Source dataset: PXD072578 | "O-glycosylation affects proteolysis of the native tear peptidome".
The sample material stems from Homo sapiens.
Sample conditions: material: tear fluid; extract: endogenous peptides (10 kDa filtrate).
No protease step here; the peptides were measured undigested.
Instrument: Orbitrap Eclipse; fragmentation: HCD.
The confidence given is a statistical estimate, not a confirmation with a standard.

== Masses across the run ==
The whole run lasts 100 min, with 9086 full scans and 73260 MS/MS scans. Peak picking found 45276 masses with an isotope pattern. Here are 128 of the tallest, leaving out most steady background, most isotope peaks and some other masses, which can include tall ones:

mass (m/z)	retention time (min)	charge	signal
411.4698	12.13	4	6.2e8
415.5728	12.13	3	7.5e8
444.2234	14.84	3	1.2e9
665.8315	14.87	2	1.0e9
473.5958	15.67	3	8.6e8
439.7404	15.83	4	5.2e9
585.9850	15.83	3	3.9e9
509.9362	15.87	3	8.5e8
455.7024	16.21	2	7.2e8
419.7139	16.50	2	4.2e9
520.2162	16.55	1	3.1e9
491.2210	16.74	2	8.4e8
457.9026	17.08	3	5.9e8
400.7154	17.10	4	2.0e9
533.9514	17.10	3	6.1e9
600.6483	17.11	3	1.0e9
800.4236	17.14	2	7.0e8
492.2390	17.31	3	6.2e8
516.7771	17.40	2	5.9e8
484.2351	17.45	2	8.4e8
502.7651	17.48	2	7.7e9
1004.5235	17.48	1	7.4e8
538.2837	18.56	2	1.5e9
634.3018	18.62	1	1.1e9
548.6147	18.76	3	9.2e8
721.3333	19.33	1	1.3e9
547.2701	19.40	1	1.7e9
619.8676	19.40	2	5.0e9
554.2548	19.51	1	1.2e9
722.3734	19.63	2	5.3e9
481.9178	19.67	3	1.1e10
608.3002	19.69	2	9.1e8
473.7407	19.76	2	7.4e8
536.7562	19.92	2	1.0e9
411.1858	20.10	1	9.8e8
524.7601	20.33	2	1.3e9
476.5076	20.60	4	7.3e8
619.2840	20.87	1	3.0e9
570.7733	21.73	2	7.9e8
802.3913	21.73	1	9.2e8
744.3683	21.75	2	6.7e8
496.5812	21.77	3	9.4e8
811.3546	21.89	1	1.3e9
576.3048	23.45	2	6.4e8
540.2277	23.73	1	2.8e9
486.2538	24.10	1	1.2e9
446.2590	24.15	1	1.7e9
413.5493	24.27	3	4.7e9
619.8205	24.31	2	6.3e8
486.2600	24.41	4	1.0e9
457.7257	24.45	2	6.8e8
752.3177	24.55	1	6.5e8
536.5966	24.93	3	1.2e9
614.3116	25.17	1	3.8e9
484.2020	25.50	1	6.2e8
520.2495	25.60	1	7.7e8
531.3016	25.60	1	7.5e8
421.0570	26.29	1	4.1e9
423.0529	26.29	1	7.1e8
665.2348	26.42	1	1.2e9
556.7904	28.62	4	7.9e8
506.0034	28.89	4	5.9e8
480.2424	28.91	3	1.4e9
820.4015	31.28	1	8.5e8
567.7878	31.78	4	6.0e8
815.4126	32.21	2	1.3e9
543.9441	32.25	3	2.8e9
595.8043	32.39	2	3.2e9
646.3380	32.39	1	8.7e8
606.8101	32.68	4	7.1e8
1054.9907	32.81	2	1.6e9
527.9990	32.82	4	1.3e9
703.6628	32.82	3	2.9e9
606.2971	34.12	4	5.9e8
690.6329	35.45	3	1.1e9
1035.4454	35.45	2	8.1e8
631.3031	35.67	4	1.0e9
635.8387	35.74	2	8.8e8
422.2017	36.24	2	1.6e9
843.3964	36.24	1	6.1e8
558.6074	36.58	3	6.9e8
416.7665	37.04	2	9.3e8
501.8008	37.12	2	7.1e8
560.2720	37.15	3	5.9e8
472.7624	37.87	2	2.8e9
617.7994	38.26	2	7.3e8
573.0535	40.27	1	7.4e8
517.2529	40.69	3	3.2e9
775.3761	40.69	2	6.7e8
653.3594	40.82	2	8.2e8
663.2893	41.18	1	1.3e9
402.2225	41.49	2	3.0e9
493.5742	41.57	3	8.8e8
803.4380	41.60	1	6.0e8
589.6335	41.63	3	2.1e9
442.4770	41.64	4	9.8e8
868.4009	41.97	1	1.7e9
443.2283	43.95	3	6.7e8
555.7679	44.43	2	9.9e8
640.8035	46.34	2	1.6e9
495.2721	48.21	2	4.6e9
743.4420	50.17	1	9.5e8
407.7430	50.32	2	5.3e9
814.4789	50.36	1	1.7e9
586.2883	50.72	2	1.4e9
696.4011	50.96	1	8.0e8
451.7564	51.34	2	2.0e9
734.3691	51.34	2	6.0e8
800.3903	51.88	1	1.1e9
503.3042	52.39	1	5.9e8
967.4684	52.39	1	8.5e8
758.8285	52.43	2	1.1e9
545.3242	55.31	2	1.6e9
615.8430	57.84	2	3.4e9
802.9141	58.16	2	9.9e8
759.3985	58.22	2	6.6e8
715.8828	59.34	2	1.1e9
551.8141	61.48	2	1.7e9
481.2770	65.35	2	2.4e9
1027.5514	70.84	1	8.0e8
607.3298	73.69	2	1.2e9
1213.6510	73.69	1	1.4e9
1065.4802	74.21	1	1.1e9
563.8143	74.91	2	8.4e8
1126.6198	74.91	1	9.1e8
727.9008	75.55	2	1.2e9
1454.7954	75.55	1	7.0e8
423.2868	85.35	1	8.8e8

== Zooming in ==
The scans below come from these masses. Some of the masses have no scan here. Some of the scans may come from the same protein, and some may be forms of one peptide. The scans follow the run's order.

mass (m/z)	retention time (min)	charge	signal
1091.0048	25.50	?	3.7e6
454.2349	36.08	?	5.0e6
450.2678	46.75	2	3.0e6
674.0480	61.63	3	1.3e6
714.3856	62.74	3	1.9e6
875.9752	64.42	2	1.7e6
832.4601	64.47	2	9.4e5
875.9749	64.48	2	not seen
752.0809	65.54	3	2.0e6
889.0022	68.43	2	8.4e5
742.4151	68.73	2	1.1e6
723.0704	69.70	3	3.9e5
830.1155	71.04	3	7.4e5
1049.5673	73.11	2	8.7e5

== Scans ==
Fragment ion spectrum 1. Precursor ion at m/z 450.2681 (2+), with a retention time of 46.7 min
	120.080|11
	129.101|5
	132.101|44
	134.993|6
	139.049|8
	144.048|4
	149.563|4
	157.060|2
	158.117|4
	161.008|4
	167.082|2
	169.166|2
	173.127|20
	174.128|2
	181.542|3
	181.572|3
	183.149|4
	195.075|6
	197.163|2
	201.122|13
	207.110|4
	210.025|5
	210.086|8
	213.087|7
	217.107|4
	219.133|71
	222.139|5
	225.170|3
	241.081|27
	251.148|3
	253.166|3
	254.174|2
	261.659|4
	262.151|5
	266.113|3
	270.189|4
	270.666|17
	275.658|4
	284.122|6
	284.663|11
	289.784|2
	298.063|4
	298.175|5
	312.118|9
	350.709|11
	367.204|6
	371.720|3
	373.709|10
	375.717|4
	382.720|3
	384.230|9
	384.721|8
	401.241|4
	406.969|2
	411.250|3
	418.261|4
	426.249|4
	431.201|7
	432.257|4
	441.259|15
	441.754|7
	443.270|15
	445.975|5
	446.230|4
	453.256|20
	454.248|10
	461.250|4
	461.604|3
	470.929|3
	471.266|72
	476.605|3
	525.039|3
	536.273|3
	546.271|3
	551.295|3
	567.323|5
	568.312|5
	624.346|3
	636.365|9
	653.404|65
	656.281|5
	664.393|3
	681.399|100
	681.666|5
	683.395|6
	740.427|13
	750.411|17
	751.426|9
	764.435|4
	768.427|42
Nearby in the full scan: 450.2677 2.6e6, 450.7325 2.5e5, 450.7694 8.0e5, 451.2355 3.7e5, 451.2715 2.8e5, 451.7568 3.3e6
Fragment annotation:
- y1, 132.10
- y2, 219.13
- b2, 270.19
- b3, 384.23
- b4, 471.27
- b5, 568.31
- b5++, 284.66
- b6, 681.40
- b7, 768.43
- b7++, 384.72
- y2-H2O, 201.12
- y4-H2O, 411.25
- b2-NH3, 253.17
- b3-NH3, 367.20
- b4-H2O, 453.26
- b4-NH3, 454.25
- b5-NH3, 551.30
- b5-H2O++, 275.66
- b7-H2O, 750.41
- b7-H2O++, 375.72
- a4, 443.27
- a6, 653.40
- precursor-H2O++, 441.26
- precursor-NH3++, 441.75
- int(SPL), 298.18
Candidate sequences:
- RLNSPLSL, 0.90

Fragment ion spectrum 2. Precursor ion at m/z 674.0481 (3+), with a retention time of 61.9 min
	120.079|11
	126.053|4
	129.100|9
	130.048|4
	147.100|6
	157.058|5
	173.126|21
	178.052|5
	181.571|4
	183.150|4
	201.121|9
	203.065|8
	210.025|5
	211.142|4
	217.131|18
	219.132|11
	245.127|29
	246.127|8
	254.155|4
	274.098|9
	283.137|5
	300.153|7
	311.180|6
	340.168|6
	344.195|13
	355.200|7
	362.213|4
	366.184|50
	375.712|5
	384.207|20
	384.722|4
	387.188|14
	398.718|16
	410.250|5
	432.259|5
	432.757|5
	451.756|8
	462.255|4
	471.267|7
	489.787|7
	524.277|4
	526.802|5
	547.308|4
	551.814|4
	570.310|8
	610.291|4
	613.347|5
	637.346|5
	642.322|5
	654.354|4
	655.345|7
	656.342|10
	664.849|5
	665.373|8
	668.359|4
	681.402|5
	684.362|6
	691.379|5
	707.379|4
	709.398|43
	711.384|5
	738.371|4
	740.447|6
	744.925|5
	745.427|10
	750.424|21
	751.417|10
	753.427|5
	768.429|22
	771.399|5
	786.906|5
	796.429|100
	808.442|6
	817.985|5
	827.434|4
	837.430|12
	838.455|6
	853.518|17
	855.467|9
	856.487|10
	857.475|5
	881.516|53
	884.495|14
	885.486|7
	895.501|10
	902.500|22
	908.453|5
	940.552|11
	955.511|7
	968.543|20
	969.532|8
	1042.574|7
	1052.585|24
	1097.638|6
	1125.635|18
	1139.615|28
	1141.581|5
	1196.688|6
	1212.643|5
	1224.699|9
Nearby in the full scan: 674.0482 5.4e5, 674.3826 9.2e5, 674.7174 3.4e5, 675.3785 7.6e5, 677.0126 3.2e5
Relative to scan 1, the neutral mass is about 1120.60 Da heavier. Recurring here: scan 1's b4, b6, b7 and b7++.
Fragment annotation:
- y4, 387.19
- y8, 796.43
- y8++, 398.72
- y9, 895.50
- y10, 1042.57
- y11, 1139.62
- y11++, 570.31
- b4, 471.27
- b6, 681.40
- b7, 768.43
- b7++, 384.72
- b8, 881.52
- b9++, 489.79
- b10, 1125.64
- b11, 1224.70
- b7-H2O, 750.42
- b7-NH3, 751.42
- b7-H2O++, 375.71
- b8-H2O++, 432.26
- a8, 853.52
- a10, 1097.64
- int(PGR), 311.18
- int(PFV), 344.20
- int(VPGR), 410.25
- immonium F, 120.08
- b8-H2O++ M+1, 432.76
Candidate sequences:
- RLNSPLSLPFVPGRVPPSS, 0.90

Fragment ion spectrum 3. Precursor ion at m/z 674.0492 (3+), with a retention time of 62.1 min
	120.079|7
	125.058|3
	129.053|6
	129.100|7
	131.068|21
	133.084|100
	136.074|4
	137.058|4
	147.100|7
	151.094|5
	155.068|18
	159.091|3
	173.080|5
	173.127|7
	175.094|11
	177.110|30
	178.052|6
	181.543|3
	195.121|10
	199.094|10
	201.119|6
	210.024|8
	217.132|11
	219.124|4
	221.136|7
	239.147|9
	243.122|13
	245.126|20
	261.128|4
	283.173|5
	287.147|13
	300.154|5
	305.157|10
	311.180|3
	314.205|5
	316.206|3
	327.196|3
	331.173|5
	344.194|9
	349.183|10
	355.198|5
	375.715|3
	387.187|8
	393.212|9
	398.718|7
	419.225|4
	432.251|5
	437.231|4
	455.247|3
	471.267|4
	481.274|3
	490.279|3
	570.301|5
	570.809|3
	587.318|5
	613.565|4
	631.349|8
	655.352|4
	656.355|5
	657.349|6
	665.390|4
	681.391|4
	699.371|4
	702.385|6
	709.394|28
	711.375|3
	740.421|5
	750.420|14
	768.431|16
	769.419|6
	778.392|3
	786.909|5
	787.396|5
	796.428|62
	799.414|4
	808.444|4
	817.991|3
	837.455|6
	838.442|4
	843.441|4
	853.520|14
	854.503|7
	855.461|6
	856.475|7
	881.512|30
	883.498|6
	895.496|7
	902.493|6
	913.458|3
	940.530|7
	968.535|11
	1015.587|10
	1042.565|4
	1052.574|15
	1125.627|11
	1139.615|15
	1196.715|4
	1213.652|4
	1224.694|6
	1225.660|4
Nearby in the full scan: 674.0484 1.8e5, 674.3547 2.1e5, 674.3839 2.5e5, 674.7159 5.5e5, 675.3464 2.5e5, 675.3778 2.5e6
Same precursor as scan 2 and at about the same time. Shared peaks include scan 2's b11, y4, y8, y8++, y9, y10, y11 and y11++.
Fragment annotation:
- y4, 387.19
- y7, 699.37
- y8, 796.43
- y8++, 398.72
- y9, 895.50
- y10, 1042.57
- y11, 1139.62
- y11++, 570.30
- b4, 471.27
- b6, 681.39
- b7, 768.43
- b8, 881.51
- b10, 1125.63
- b11, 1224.69
- b7-H2O, 750.42
- b7-H2O++, 375.72
- b8-H2O++, 432.25
- b9-NH3++, 481.27
- a8, 853.52
- a11, 1196.72
- int(PGR), 311.18
- int(LSL), 314.21
- int(PFV), 344.19
- immonium F, 120.08
Candidate sequences:
- RLNSPLSLPFVPGRVPPSS, 0.99

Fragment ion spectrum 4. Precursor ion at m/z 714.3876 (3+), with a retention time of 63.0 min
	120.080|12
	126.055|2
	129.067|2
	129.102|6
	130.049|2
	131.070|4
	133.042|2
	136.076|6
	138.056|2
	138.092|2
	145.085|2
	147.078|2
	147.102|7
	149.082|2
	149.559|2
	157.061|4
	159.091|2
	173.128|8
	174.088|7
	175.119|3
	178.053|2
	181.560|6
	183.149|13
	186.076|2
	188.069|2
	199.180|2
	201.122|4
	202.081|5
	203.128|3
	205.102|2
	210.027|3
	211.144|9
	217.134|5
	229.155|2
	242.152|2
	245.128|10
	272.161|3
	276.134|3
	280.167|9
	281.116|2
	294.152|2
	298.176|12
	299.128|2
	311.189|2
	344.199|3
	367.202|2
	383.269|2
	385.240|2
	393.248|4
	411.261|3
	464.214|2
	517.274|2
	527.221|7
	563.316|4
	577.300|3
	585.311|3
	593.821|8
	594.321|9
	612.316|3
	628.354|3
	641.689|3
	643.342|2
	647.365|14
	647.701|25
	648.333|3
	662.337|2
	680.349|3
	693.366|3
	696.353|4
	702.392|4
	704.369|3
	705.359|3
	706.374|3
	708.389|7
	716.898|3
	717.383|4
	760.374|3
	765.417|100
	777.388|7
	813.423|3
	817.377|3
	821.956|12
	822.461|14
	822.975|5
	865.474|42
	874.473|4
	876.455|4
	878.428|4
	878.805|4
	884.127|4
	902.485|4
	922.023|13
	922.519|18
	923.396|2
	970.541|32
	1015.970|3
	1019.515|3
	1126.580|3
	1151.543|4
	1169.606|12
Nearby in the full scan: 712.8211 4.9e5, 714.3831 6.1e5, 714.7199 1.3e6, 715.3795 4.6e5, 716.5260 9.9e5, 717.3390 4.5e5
Fragment annotation:
- y1, 175.12
- y7, 777.39
- y8, 876.46
- y11++, 593.82
- y13++, 716.90
- y14++, 765.42
- y15++, 821.96
- y16++, 865.47
- y17++, 922.02
- y18++, 970.54
- y18+++, 647.37
- b2, 202.08
- y2-NH3, 245.13
- y7-NH3, 760.37
- y11-NH3, 1169.61
- y11-NH3++, 585.31
- b6-H2O, 594.32
- a2, 174.09
- precursor-H2O+++, 708.39
- int(LS-CO), 173.13
- int(PL-CO), 183.15
- int(LS), 201.12
- int(PL), 211.14
- int(SPL-H2O), 280.17
- int(SPL), 298.18
- int(PFV), 344.20
- int(PLSL), 411.26
- immonium F, 120.08
- y18+++ M+1, 647.70
- y15++ M+1, 822.46
- y17++ M+1, 922.52
Candidate sequences:
- NSPLSLPFVPGRVPPSSFSR, 0.99

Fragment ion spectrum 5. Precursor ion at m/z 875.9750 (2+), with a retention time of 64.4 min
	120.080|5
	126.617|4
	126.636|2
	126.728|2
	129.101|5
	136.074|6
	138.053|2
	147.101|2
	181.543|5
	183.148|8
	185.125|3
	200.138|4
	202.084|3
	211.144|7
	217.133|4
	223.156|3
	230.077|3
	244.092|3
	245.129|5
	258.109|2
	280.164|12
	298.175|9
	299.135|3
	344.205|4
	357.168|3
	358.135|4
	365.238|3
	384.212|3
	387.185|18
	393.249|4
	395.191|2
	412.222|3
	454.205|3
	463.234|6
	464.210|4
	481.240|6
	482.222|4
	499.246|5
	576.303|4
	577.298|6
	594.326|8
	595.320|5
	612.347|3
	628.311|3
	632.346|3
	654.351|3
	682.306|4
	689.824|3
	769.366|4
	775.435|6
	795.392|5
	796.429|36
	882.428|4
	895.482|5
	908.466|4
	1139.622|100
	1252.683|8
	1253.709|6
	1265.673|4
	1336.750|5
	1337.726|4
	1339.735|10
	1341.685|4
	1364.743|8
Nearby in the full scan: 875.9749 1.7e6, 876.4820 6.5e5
Relative to scan 2, this peptide measures about 269.19 Da lighter. Recurring here: that scan's y4, y8, y9 and y11. Moved by the same mass: scan 2's b4 to 202.08 (b2 here), b6 to 412.22 (b4 here), b7 to 499.25 (b5 here).
Fragment annotation:
- y4, 387.19
- y8, 796.43
- y9, 895.48
- y11, 1139.62
- y12, 1252.68
- y13, 1339.74
- y15++, 775.44
- b2, 202.08
- b3, 299.14
- b4, 412.22
- b5, 499.25
- b6, 612.35
- b13, 1364.74
- b4-NH3, 395.19
- b5-H2O, 481.24
- b5-NH3, 482.22
- b6-H2O, 594.33
- b6-NH3, 595.32
- int(PL-CO), 183.15
- int(PL), 211.14
- int(PF-CO), 217.13
- int(PF), 245.13
- int(SPL-H2O), 280.16
- int(SPL), 298.18
- immonium F, 120.08
Candidate sequences:
- NSPLSLPFVPGRVPPSS, 0.99

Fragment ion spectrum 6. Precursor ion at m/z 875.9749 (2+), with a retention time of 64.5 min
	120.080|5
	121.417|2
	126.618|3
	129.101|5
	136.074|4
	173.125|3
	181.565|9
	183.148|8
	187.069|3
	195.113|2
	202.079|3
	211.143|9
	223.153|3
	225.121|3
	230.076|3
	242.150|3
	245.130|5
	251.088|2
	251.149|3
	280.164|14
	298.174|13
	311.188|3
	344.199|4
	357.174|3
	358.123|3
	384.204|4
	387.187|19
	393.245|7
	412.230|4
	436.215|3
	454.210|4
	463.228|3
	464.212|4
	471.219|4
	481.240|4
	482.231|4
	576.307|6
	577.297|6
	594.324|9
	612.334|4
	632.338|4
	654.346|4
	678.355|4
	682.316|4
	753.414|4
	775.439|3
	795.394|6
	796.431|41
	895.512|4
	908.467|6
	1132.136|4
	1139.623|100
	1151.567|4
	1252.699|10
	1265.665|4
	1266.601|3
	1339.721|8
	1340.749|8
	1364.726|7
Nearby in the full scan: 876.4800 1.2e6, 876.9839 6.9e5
The same precursor as scan 5 and at about the same time. The peaks in common include scan 5's b2, b6, y4, y8, y11, y12, y13 and y15++.
Fragment annotation:
- y4, 387.19
- y8, 796.43
- y9, 895.51
- y11, 1139.62
- y12, 1252.70
- y13, 1339.72
- y15++, 775.44
- b2, 202.08
- b6, 612.33
- b5-H2O, 481.24
- b5-NH3, 482.23
- b6-H2O, 594.32
- int(PL-CO), 183.15
- int(PP), 195.11
- int(PL), 211.14
- int(PF), 245.13
- int(SPL-H2O), 280.16
- int(SPL), 298.17
- int(PFV), 344.20
- immonium F, 120.08
Candidate sequences:
- NSPLSLPFVPGRVPPSS, 0.90

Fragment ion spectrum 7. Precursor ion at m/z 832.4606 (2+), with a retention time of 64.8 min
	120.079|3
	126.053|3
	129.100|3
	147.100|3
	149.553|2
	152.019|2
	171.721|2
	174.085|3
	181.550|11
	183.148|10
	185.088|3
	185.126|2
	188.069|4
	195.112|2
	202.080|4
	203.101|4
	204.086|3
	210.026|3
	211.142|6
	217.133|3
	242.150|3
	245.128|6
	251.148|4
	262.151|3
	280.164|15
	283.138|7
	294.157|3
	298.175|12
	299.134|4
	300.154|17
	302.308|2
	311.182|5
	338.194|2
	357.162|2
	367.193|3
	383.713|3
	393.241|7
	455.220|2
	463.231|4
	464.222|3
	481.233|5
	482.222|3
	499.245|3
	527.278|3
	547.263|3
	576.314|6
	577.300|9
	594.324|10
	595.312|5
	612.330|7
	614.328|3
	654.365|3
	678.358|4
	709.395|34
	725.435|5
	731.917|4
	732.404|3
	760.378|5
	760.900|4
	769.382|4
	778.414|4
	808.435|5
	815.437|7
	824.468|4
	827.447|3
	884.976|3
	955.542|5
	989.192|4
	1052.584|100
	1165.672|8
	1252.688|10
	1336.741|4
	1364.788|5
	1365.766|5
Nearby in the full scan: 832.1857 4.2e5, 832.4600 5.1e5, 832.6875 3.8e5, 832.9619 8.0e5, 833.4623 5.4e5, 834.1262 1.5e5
Compared with scan 6, the neutral mass is about 87.03 Da lighter. The peaks in common include that scan's b2 and b6. Moved by the same mass, divided by the ion's charge: scan 6's y4 to 300.15 (y3 here), y12 to 1165.67 (y11 here), y13 to 1252.69 (y12 here), y15++ to 731.92 (y14++ here).
Fragment annotation:
- y2, 203.10
- y3, 300.15
- y11, 1165.67
- y12, 1252.69
- y13, 1365.77
- y14++, 731.92
- b2, 202.08
- b3, 299.13
- b5, 499.25
- b6, 612.33
- b7, 709.40
- b9, 955.54
- b10, 1052.58
- b13, 1364.79
- y2-H2O, 185.09
- b5-H2O, 481.23
- b5-NH3, 482.22
- b6-H2O, 594.32
- b6-NH3, 595.31
- a2, 174.09
- int(PL-CO), 183.15
- int(PP), 195.11
- int(PL), 211.14
- int(PF-CO), 217.13
- int(PF), 245.13
- int(SPL-H2O), 280.16
- int(SPL), 298.18
- int(PGR), 311.18
- int(PFVPGR), 654.37
- immonium F, 120.08
Candidate sequences:
- NSPLSLPFVPGRVPPS, 0.99

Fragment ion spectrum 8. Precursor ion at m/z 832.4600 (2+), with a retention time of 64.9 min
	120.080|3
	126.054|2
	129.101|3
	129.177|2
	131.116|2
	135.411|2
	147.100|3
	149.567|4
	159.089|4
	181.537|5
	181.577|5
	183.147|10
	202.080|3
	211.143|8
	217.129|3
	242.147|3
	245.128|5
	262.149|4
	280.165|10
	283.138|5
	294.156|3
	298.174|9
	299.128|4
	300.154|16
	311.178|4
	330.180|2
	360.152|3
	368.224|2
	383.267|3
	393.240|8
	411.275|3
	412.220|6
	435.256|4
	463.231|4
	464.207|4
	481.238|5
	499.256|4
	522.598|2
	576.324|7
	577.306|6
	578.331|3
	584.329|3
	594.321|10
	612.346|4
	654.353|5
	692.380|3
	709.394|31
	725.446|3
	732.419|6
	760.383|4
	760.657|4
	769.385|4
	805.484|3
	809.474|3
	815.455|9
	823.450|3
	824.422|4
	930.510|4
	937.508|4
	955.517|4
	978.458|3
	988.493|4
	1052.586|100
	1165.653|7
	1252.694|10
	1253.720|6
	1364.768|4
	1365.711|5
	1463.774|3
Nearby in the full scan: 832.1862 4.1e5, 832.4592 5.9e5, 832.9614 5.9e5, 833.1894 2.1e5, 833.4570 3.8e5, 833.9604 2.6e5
The same precursor as scan 7 and at about the same time. Recurring here: that scan's b2, b5, b7, b10, b13, y3, y11 and y12.
Fragment annotation:
- y3, 300.15
- y11, 1165.65
- y12, 1252.69
- b2, 202.08
- b4, 412.22
- b5, 499.26
- b6, 612.35
- b7, 709.39
- b9, 955.52
- b10, 1052.59
- b13, 1364.77
- y7-NH3, 692.38
- b5-H2O, 481.24
- b6-H2O, 594.32
- b9-H2O, 937.51
- precursor-H2O++, 823.45
- int(PL), 211.14
- int(PF), 245.13
- int(SPL-H2O), 280.17
- int(SPL), 298.17
- immonium F, 120.08
Candidate sequences:
- NSPLSLPFVPGRVPPS, 0.99

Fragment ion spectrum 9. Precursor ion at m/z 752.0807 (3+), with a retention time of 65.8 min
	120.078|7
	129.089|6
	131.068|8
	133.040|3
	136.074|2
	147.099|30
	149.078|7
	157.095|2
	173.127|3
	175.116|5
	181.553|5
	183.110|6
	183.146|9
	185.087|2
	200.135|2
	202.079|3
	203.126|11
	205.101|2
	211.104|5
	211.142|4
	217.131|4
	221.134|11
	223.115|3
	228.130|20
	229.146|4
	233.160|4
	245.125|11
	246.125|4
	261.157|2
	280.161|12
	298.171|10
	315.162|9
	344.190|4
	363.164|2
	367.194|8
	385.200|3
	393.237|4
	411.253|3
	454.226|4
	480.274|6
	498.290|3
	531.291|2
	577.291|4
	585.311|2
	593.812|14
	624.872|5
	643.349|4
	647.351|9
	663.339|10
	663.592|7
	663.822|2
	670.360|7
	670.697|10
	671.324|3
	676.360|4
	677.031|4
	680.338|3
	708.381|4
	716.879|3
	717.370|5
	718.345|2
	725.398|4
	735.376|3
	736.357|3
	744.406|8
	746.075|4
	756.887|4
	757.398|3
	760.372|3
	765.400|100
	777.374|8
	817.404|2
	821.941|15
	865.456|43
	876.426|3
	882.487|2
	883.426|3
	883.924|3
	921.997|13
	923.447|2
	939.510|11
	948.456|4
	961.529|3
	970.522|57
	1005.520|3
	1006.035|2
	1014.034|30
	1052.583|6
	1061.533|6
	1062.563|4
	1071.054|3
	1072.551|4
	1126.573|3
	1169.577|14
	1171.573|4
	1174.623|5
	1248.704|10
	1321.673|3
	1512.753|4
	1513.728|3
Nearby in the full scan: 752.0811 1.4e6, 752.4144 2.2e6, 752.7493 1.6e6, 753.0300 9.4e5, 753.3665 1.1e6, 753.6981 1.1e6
Against scan 4, this peptide measures about 113.08 Da heavier. Shared peaks include scan 4's y1, y7, y11++, y14++, y15++, y16++, y18++ and y18+++. Shifted by that mass: that scan's b2 to 315.16 (b3 here).
Fragment annotation:
- y1, 175.12
- y7, 777.37
- y11++, 593.81
- y12++, 643.35
- y13++, 716.88
- y14++, 765.40
- y15++, 821.94
- y16++, 865.46
- y17++, 922.00
- y18++, 970.52
- y18+++, 647.35
- y19++, 1014.03
- y19+++, 676.36
- y20++, 1071.05
- b2, 228.13
- b3, 315.16
- b7, 725.40
- y11-NH3, 1169.58
- y14-NH3, 1512.75
- y14-NH3++, 756.89
- y18-H2O++, 961.53
- y19-NH3++, 1005.52
- b2-NH3, 211.10
- b7-NH3, 708.38
- a2, 200.14
- int(SP-CO), 157.10
- int(PL-CO), 183.15
- int(SP), 185.09
- int(NS), 202.08
- int(PL), 211.14
- int(PF-CO), 217.13
- int(PF), 245.13
- int(SPL-H2O), 280.16
- int(SPL), 298.17
- int(PFV), 344.19
- int(SPLS), 385.20
- int(PLSL), 411.25
- immonium F, 120.08
Candidate sequences:
- LNSPLSLPFVPGRVPPSSFSR, 0.99

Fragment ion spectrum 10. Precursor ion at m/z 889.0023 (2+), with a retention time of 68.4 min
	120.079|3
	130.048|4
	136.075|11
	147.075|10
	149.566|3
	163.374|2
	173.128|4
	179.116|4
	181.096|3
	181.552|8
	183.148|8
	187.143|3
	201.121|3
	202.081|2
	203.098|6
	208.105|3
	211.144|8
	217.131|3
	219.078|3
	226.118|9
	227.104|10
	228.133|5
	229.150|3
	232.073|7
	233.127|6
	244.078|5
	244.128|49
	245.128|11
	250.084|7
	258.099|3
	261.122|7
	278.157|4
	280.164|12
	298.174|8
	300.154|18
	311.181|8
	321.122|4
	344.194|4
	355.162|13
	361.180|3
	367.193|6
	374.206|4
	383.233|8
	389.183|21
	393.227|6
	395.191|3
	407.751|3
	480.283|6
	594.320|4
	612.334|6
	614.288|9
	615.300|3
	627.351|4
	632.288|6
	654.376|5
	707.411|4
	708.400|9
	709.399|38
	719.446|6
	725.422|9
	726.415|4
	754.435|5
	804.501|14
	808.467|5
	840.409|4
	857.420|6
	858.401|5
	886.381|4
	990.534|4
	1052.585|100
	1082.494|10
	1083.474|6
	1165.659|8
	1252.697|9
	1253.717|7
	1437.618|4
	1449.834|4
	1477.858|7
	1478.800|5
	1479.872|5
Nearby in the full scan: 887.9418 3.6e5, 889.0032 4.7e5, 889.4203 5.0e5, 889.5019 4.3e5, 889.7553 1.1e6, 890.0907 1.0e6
Against scan 7, the neutral mass is about 113.08 Da heavier. Recurring here: that scan's y3 and y12. Shifted by that mass: scan 7's b5 to 612.33 (b6 here), b6 to 725.42 (b7 here), b10 to 1165.66 (b11 here), b13 to 1477.86 (b14 here).
Fragment annotation:
- y3, 300.15
- y7, 709.40
- y8, 808.47
- y10, 1052.59
- y12, 1252.70
- b2, 228.13
- b6, 612.33
- b7, 725.42
- b11, 1165.66
- b14, 1477.86
- b4-NH3, 395.19
- b6-H2O, 594.32
- b7-H2O, 707.41
- b7-NH3, 708.40
- int(SPL-H2O), 280.16
- int(SPL), 298.17
- int(PGR), 311.18
- int(PFV), 344.19
- int(PFVPGR), 654.38
- immonium F, 120.08
Candidate sequences:
- LNSPLSLPFVPGRVPPS, 0.99

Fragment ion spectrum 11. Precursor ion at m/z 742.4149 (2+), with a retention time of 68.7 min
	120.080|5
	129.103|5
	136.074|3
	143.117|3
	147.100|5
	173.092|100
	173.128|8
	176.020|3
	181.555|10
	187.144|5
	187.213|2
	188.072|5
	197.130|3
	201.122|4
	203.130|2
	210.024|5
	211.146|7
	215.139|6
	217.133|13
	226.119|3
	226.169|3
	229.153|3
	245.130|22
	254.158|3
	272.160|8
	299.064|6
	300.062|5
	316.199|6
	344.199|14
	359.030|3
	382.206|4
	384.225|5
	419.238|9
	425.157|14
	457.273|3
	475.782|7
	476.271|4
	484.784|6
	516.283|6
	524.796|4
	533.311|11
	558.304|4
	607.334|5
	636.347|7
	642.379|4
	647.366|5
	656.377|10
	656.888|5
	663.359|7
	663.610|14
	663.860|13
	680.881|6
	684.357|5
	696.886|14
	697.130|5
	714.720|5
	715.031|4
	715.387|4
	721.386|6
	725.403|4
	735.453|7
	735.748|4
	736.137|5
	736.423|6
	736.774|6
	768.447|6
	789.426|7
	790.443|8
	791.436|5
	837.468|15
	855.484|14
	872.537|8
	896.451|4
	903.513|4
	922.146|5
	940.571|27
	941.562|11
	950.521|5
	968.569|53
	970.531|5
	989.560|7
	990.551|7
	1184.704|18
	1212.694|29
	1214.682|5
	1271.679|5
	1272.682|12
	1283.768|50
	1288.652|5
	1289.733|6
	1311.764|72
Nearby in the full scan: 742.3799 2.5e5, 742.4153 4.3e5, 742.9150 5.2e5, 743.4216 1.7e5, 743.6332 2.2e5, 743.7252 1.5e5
Fragment annotation:
- y2, 173.09
- y3, 272.16
- y5, 516.28
- b5, 558.30
- b7, 768.45
- b8, 855.48
- b9, 968.57
- b9++, 484.78
- b10++, 533.31
- b11, 1212.69
- b12, 1311.76
- b12++, 656.38
- b8-H2O, 837.47
- b8-H2O++, 419.24
- b9-H2O++, 475.78
- b9-NH3++, 476.27
- b10-NH3++, 524.80
- b12-H2O++, 647.37
- a9, 940.57
- int(VP), 197.13
- int(PL), 211.15
- int(PF-CO), 217.13
- int(PF), 245.13
- int(PFV), 344.20
- immonium F, 120.08
Candidate sequences:
- SRLNSPLSLPFVPG, 0.99

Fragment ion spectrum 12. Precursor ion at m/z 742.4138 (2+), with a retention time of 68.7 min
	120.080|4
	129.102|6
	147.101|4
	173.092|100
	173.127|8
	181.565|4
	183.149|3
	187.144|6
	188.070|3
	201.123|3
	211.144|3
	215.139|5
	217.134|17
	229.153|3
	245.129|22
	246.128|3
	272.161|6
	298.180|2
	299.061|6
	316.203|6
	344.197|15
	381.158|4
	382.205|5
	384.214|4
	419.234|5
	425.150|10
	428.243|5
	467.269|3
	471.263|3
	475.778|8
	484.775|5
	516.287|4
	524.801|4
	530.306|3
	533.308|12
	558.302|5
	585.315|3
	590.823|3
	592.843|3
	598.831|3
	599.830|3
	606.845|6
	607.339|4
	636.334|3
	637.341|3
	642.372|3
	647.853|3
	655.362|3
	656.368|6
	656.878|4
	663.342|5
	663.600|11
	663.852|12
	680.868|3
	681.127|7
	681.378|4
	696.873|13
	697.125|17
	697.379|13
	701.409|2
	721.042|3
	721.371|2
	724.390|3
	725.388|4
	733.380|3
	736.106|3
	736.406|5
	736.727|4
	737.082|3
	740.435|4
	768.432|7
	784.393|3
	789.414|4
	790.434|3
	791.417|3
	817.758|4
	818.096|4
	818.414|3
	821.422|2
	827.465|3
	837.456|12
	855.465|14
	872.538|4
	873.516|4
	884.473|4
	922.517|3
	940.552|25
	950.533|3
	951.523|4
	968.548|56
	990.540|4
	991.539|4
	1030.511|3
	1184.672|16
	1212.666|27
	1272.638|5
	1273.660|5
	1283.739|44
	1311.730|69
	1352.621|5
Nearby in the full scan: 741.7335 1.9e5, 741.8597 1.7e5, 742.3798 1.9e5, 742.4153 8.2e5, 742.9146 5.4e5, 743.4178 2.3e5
Same precursor as scan 11 and at about the same time. The peaks in common include that scan's b8, b9, b9++, b10++, b12++, y2, y3 and y5.
Fragment annotation:
- y2, 173.09
- y3, 272.16
- y4, 419.23
- y5, 516.29
- b4, 471.26
- b5, 558.30
- b6, 655.36
- b7, 768.43
- b8, 855.47
- b8++, 428.24
- b9, 968.55
- b9++, 484.78
- b10++, 533.31
- b11, 1212.67
- b11++, 606.85
- b12, 1311.73
- b12++, 656.37
- b6-H2O, 637.34
- b8-H2O, 837.46
- b9-H2O, 950.53
- b9-NH3, 951.52
- b9-H2O++, 475.78
- b10-NH3++, 524.80
- b12-NH3++, 647.85
- a5, 530.31
- a7, 740.44
- a9, 940.55
- a11, 1184.67
- a12, 1283.74
- int(LS-CO), 173.13
- int(PL-CO), 183.15
- int(LS), 201.12
- int(PL), 211.14
- int(PF-CO), 217.13
- int(PF), 245.13
- int(PFV), 344.20
- immonium F, 120.08
Candidate sequences:
- SRLNSPLSLPFVPG, 0.99

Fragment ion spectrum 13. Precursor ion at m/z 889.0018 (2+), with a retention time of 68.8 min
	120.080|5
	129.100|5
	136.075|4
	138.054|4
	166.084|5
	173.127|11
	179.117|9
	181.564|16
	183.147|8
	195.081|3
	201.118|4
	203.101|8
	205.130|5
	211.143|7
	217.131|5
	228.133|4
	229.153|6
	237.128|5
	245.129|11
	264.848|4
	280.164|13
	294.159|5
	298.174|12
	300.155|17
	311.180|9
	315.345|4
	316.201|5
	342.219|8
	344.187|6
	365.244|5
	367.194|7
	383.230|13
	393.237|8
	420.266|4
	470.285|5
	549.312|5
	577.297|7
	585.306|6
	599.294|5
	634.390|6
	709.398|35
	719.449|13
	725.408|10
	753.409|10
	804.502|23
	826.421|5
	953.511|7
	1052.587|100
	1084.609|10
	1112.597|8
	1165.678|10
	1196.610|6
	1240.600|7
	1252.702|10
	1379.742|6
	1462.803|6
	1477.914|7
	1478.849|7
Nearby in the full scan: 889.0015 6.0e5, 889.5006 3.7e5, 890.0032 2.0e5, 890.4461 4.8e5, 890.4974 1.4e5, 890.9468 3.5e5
The same precursor as scan 10 and at about the same time. The peaks in common include scan 10's b2, y3, y7, y10 and y12.
Fragment annotation:
- y2, 203.10
- y3, 300.16
- y7, 709.40
- y10, 1052.59
- y12, 1252.70
- b2, 228.13
- int(SPL-H2O), 280.16
- int(SPL), 298.17
- int(PGR), 311.18
- immonium F, 120.08
Candidate sequences:
- LNSPLSLPFVPGRVPPS, 0.90

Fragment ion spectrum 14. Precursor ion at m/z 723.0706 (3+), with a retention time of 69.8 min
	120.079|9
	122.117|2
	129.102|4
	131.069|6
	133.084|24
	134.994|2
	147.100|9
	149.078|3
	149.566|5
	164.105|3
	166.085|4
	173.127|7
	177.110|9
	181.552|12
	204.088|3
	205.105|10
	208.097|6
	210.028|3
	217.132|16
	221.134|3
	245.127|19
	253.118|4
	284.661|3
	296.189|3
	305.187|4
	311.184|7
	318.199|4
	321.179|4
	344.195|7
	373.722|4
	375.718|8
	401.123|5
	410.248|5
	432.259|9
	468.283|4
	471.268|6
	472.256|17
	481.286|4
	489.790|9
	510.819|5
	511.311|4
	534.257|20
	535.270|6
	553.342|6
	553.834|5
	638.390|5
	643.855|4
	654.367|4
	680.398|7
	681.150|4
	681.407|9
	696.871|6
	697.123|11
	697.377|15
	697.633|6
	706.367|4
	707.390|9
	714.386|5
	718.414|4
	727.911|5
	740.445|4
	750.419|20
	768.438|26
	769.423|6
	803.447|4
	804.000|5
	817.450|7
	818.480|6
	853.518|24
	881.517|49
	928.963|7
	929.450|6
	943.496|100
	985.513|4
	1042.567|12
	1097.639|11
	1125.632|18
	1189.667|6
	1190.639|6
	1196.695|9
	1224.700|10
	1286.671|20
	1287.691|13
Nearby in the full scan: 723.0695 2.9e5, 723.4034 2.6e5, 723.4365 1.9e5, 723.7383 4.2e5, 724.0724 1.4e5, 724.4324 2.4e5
Compared with scan 3, the neutral mass is about 147.06 Da heavier. Recurring here: scan 3's b4, b6, b7, b8, b10 and b11. Shifted by that mass, divided by the ion's charge: scan 3's y4 to 534.26 (y5 here), y8 to 943.50 (y9 here), y8++ to 472.26 (y9++ here), y9 to 1042.57 (y10 here), y11 to 1286.67 (y12 here).
Fragment annotation:
- y1, 166.09
- y2, 253.12
- y5, 534.26
- y9, 943.50
- y9++, 472.26
- y10, 1042.57
- y12, 1286.67
- y12++, 643.86
- b4, 471.27
- b5++, 284.66
- b6, 681.41
- b7, 768.44
- b8, 881.52
- b9++, 489.79
- b10, 1125.63
- b11, 1224.70
- b7-H2O, 750.42
- b7-H2O++, 375.72
- b8-H2O++, 432.26
- b9-NH3++, 481.29
- a7, 740.45
- a8, 853.52
- a10, 1097.64
- int(PF-CO), 217.13
- int(PF), 245.13
- int(PGR), 311.18
- int(PFV), 344.20
- int(VPGR), 410.25
- int(PFVPGR), 654.37
- immonium F, 120.08
Candidate sequences:
- RLNSPLSLPFVPGRVPPSSF, 0.99

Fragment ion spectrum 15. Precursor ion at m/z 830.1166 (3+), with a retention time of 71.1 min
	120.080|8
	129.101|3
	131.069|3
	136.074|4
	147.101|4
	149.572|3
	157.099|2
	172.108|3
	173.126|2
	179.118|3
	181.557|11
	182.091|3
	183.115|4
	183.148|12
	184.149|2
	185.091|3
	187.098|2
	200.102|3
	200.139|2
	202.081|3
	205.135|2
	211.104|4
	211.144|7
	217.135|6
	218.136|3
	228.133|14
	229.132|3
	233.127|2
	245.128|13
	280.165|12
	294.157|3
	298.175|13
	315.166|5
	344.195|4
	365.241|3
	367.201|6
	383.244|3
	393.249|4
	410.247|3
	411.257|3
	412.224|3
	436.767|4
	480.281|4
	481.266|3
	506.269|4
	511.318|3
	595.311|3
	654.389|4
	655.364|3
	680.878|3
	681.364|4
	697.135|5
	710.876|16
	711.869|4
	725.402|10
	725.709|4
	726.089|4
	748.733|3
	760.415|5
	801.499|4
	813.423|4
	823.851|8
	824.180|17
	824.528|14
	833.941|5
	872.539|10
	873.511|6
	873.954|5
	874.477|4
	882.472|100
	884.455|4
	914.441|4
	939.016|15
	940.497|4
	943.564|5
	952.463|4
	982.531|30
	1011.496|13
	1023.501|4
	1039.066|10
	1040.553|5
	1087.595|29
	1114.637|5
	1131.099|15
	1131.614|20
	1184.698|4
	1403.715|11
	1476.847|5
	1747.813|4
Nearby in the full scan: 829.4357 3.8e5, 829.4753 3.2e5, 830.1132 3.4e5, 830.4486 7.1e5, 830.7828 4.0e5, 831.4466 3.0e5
Against scan 9, the neutral mass is about 234.11 Da heavier. Recurring here: that scan's b2 and b3. Shifted by that mass, divided by the ion's charge: that scan's y7 to 1011.50 (y9 here), y11++ to 710.88 (y13++ here), y12++ to 760.42 (y14++ here), y13++ to 833.94 (y15++ here), y14++ to 882.47 (y16++ here).
Fragment annotation:
- y8, 914.44
- y9, 1011.50
- y13++, 710.88
- y14++, 760.42
- y15++, 833.94
- y16++, 882.47
- y17++, 939.02
- y18++, 982.53
- y19++, 1039.07
- y20++, 1087.60
- y20+++, 725.40
- y21++, 1131.10
- b2, 228.13
- b3, 315.17
- b4, 412.22
- b20++, 1040.55
- y13-NH3, 1403.72
- y16-NH3++, 873.95
- b2-NH3, 211.10
- b6-NH3, 595.31
- b13-H2O++, 680.88
- a2, 200.14
- int(SP-CO), 157.10
- int(PL-CO), 183.15
- int(SP), 185.09
- int(PL), 211.14
- int(PF-CO), 217.14
- int(PF), 245.13
- int(SPL-H2O), 280.17
- int(SPL), 298.18
- immonium F, 120.08
Candidate sequences:
- LNSPLSLPFVPGRVPPSSFSRFS, 0.99

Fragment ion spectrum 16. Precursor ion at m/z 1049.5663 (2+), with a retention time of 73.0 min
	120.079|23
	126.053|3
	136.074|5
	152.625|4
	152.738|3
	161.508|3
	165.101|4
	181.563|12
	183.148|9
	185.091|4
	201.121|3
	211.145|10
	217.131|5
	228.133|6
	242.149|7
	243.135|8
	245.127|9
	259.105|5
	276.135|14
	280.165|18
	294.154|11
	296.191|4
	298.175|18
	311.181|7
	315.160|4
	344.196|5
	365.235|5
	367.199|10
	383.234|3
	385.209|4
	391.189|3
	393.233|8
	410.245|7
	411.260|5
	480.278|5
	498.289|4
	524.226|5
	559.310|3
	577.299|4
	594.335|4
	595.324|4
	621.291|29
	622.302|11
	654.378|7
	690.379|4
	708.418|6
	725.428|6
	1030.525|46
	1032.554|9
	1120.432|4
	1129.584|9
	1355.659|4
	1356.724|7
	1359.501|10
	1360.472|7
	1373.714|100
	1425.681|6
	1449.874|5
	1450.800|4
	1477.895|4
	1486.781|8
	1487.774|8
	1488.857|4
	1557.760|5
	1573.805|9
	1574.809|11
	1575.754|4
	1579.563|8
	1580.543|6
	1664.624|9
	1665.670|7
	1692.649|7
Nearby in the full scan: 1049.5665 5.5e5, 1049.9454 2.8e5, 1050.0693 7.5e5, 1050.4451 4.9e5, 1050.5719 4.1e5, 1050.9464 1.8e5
Against scan 10, the neutral mass is about 321.13 Da heavier. Recurring here: scan 10's b2 and b7. Moved by the same mass: scan 10's y3 to 621.29 (y6 here), y7 to 1030.53 (y10 here), y8 to 1129.58 (y11 here), y10 to 1373.71 (y13 here), y12 to 1573.81 (y15 here).
Fragment annotation:
- y5, 524.23
- y6, 621.29
- y10, 1030.53
- y11, 1129.58
- y13, 1373.71
- y14, 1486.78
- y15, 1573.81
- b2, 228.13
- b3, 315.16
- b7, 725.43
- b6-H2O, 594.34
- int(SPL-H2O), 280.17
- int(SPL), 298.18
- int(PGR), 311.18
- int(PFV), 344.20
- int(VPGR), 410.25
- int(PLSL), 411.26
- immonium F, 120.08
- y14 M+1, 1487.77
- y15 M+1, 1574.81
Candidate sequences:
- LNSPLSLPFVPGRVPPSSFS, 0.90

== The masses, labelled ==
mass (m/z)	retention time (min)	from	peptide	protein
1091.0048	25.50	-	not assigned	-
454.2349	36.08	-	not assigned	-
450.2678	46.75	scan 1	RLNSPLSL	OPRPN
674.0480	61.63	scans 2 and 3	RLNSPLSLPFVPGRVPPSS	OPRPN
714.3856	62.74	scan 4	NSPLSLPFVPGRVPPSSFSR	OPRPN
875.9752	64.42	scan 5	NSPLSLPFVPGRVPPSS	OPRPN
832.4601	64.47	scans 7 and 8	NSPLSLPFVPGRVPPS	OPRPN
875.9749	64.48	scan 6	NSPLSLPFVPGRVPPSS	OPRPN
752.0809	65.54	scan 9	LNSPLSLPFVPGRVPPSSFSR	OPRPN
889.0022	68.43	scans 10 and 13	LNSPLSLPFVPGRVPPS	OPRPN
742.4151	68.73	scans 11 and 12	SRLNSPLSLPFVPG	OPRPN
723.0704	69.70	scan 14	RLNSPLSLPFVPGRVPPSSF	OPRPN
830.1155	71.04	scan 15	LNSPLSLPFVPGRVPPSSFSRFS	OPRPN
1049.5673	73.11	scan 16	LNSPLSLPFVPGRVPPSSFS	OPRPN

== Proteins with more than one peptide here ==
- Scans 1, 2, 3, 4, 5, 6, 7, 8, 9, 10, 11, 12, 13, 14, 15 and 16: 11 peptides of Opiorphin prepropeptide (OPRPN, Q99935). These scans cover residues 55-79 of its 248 residues.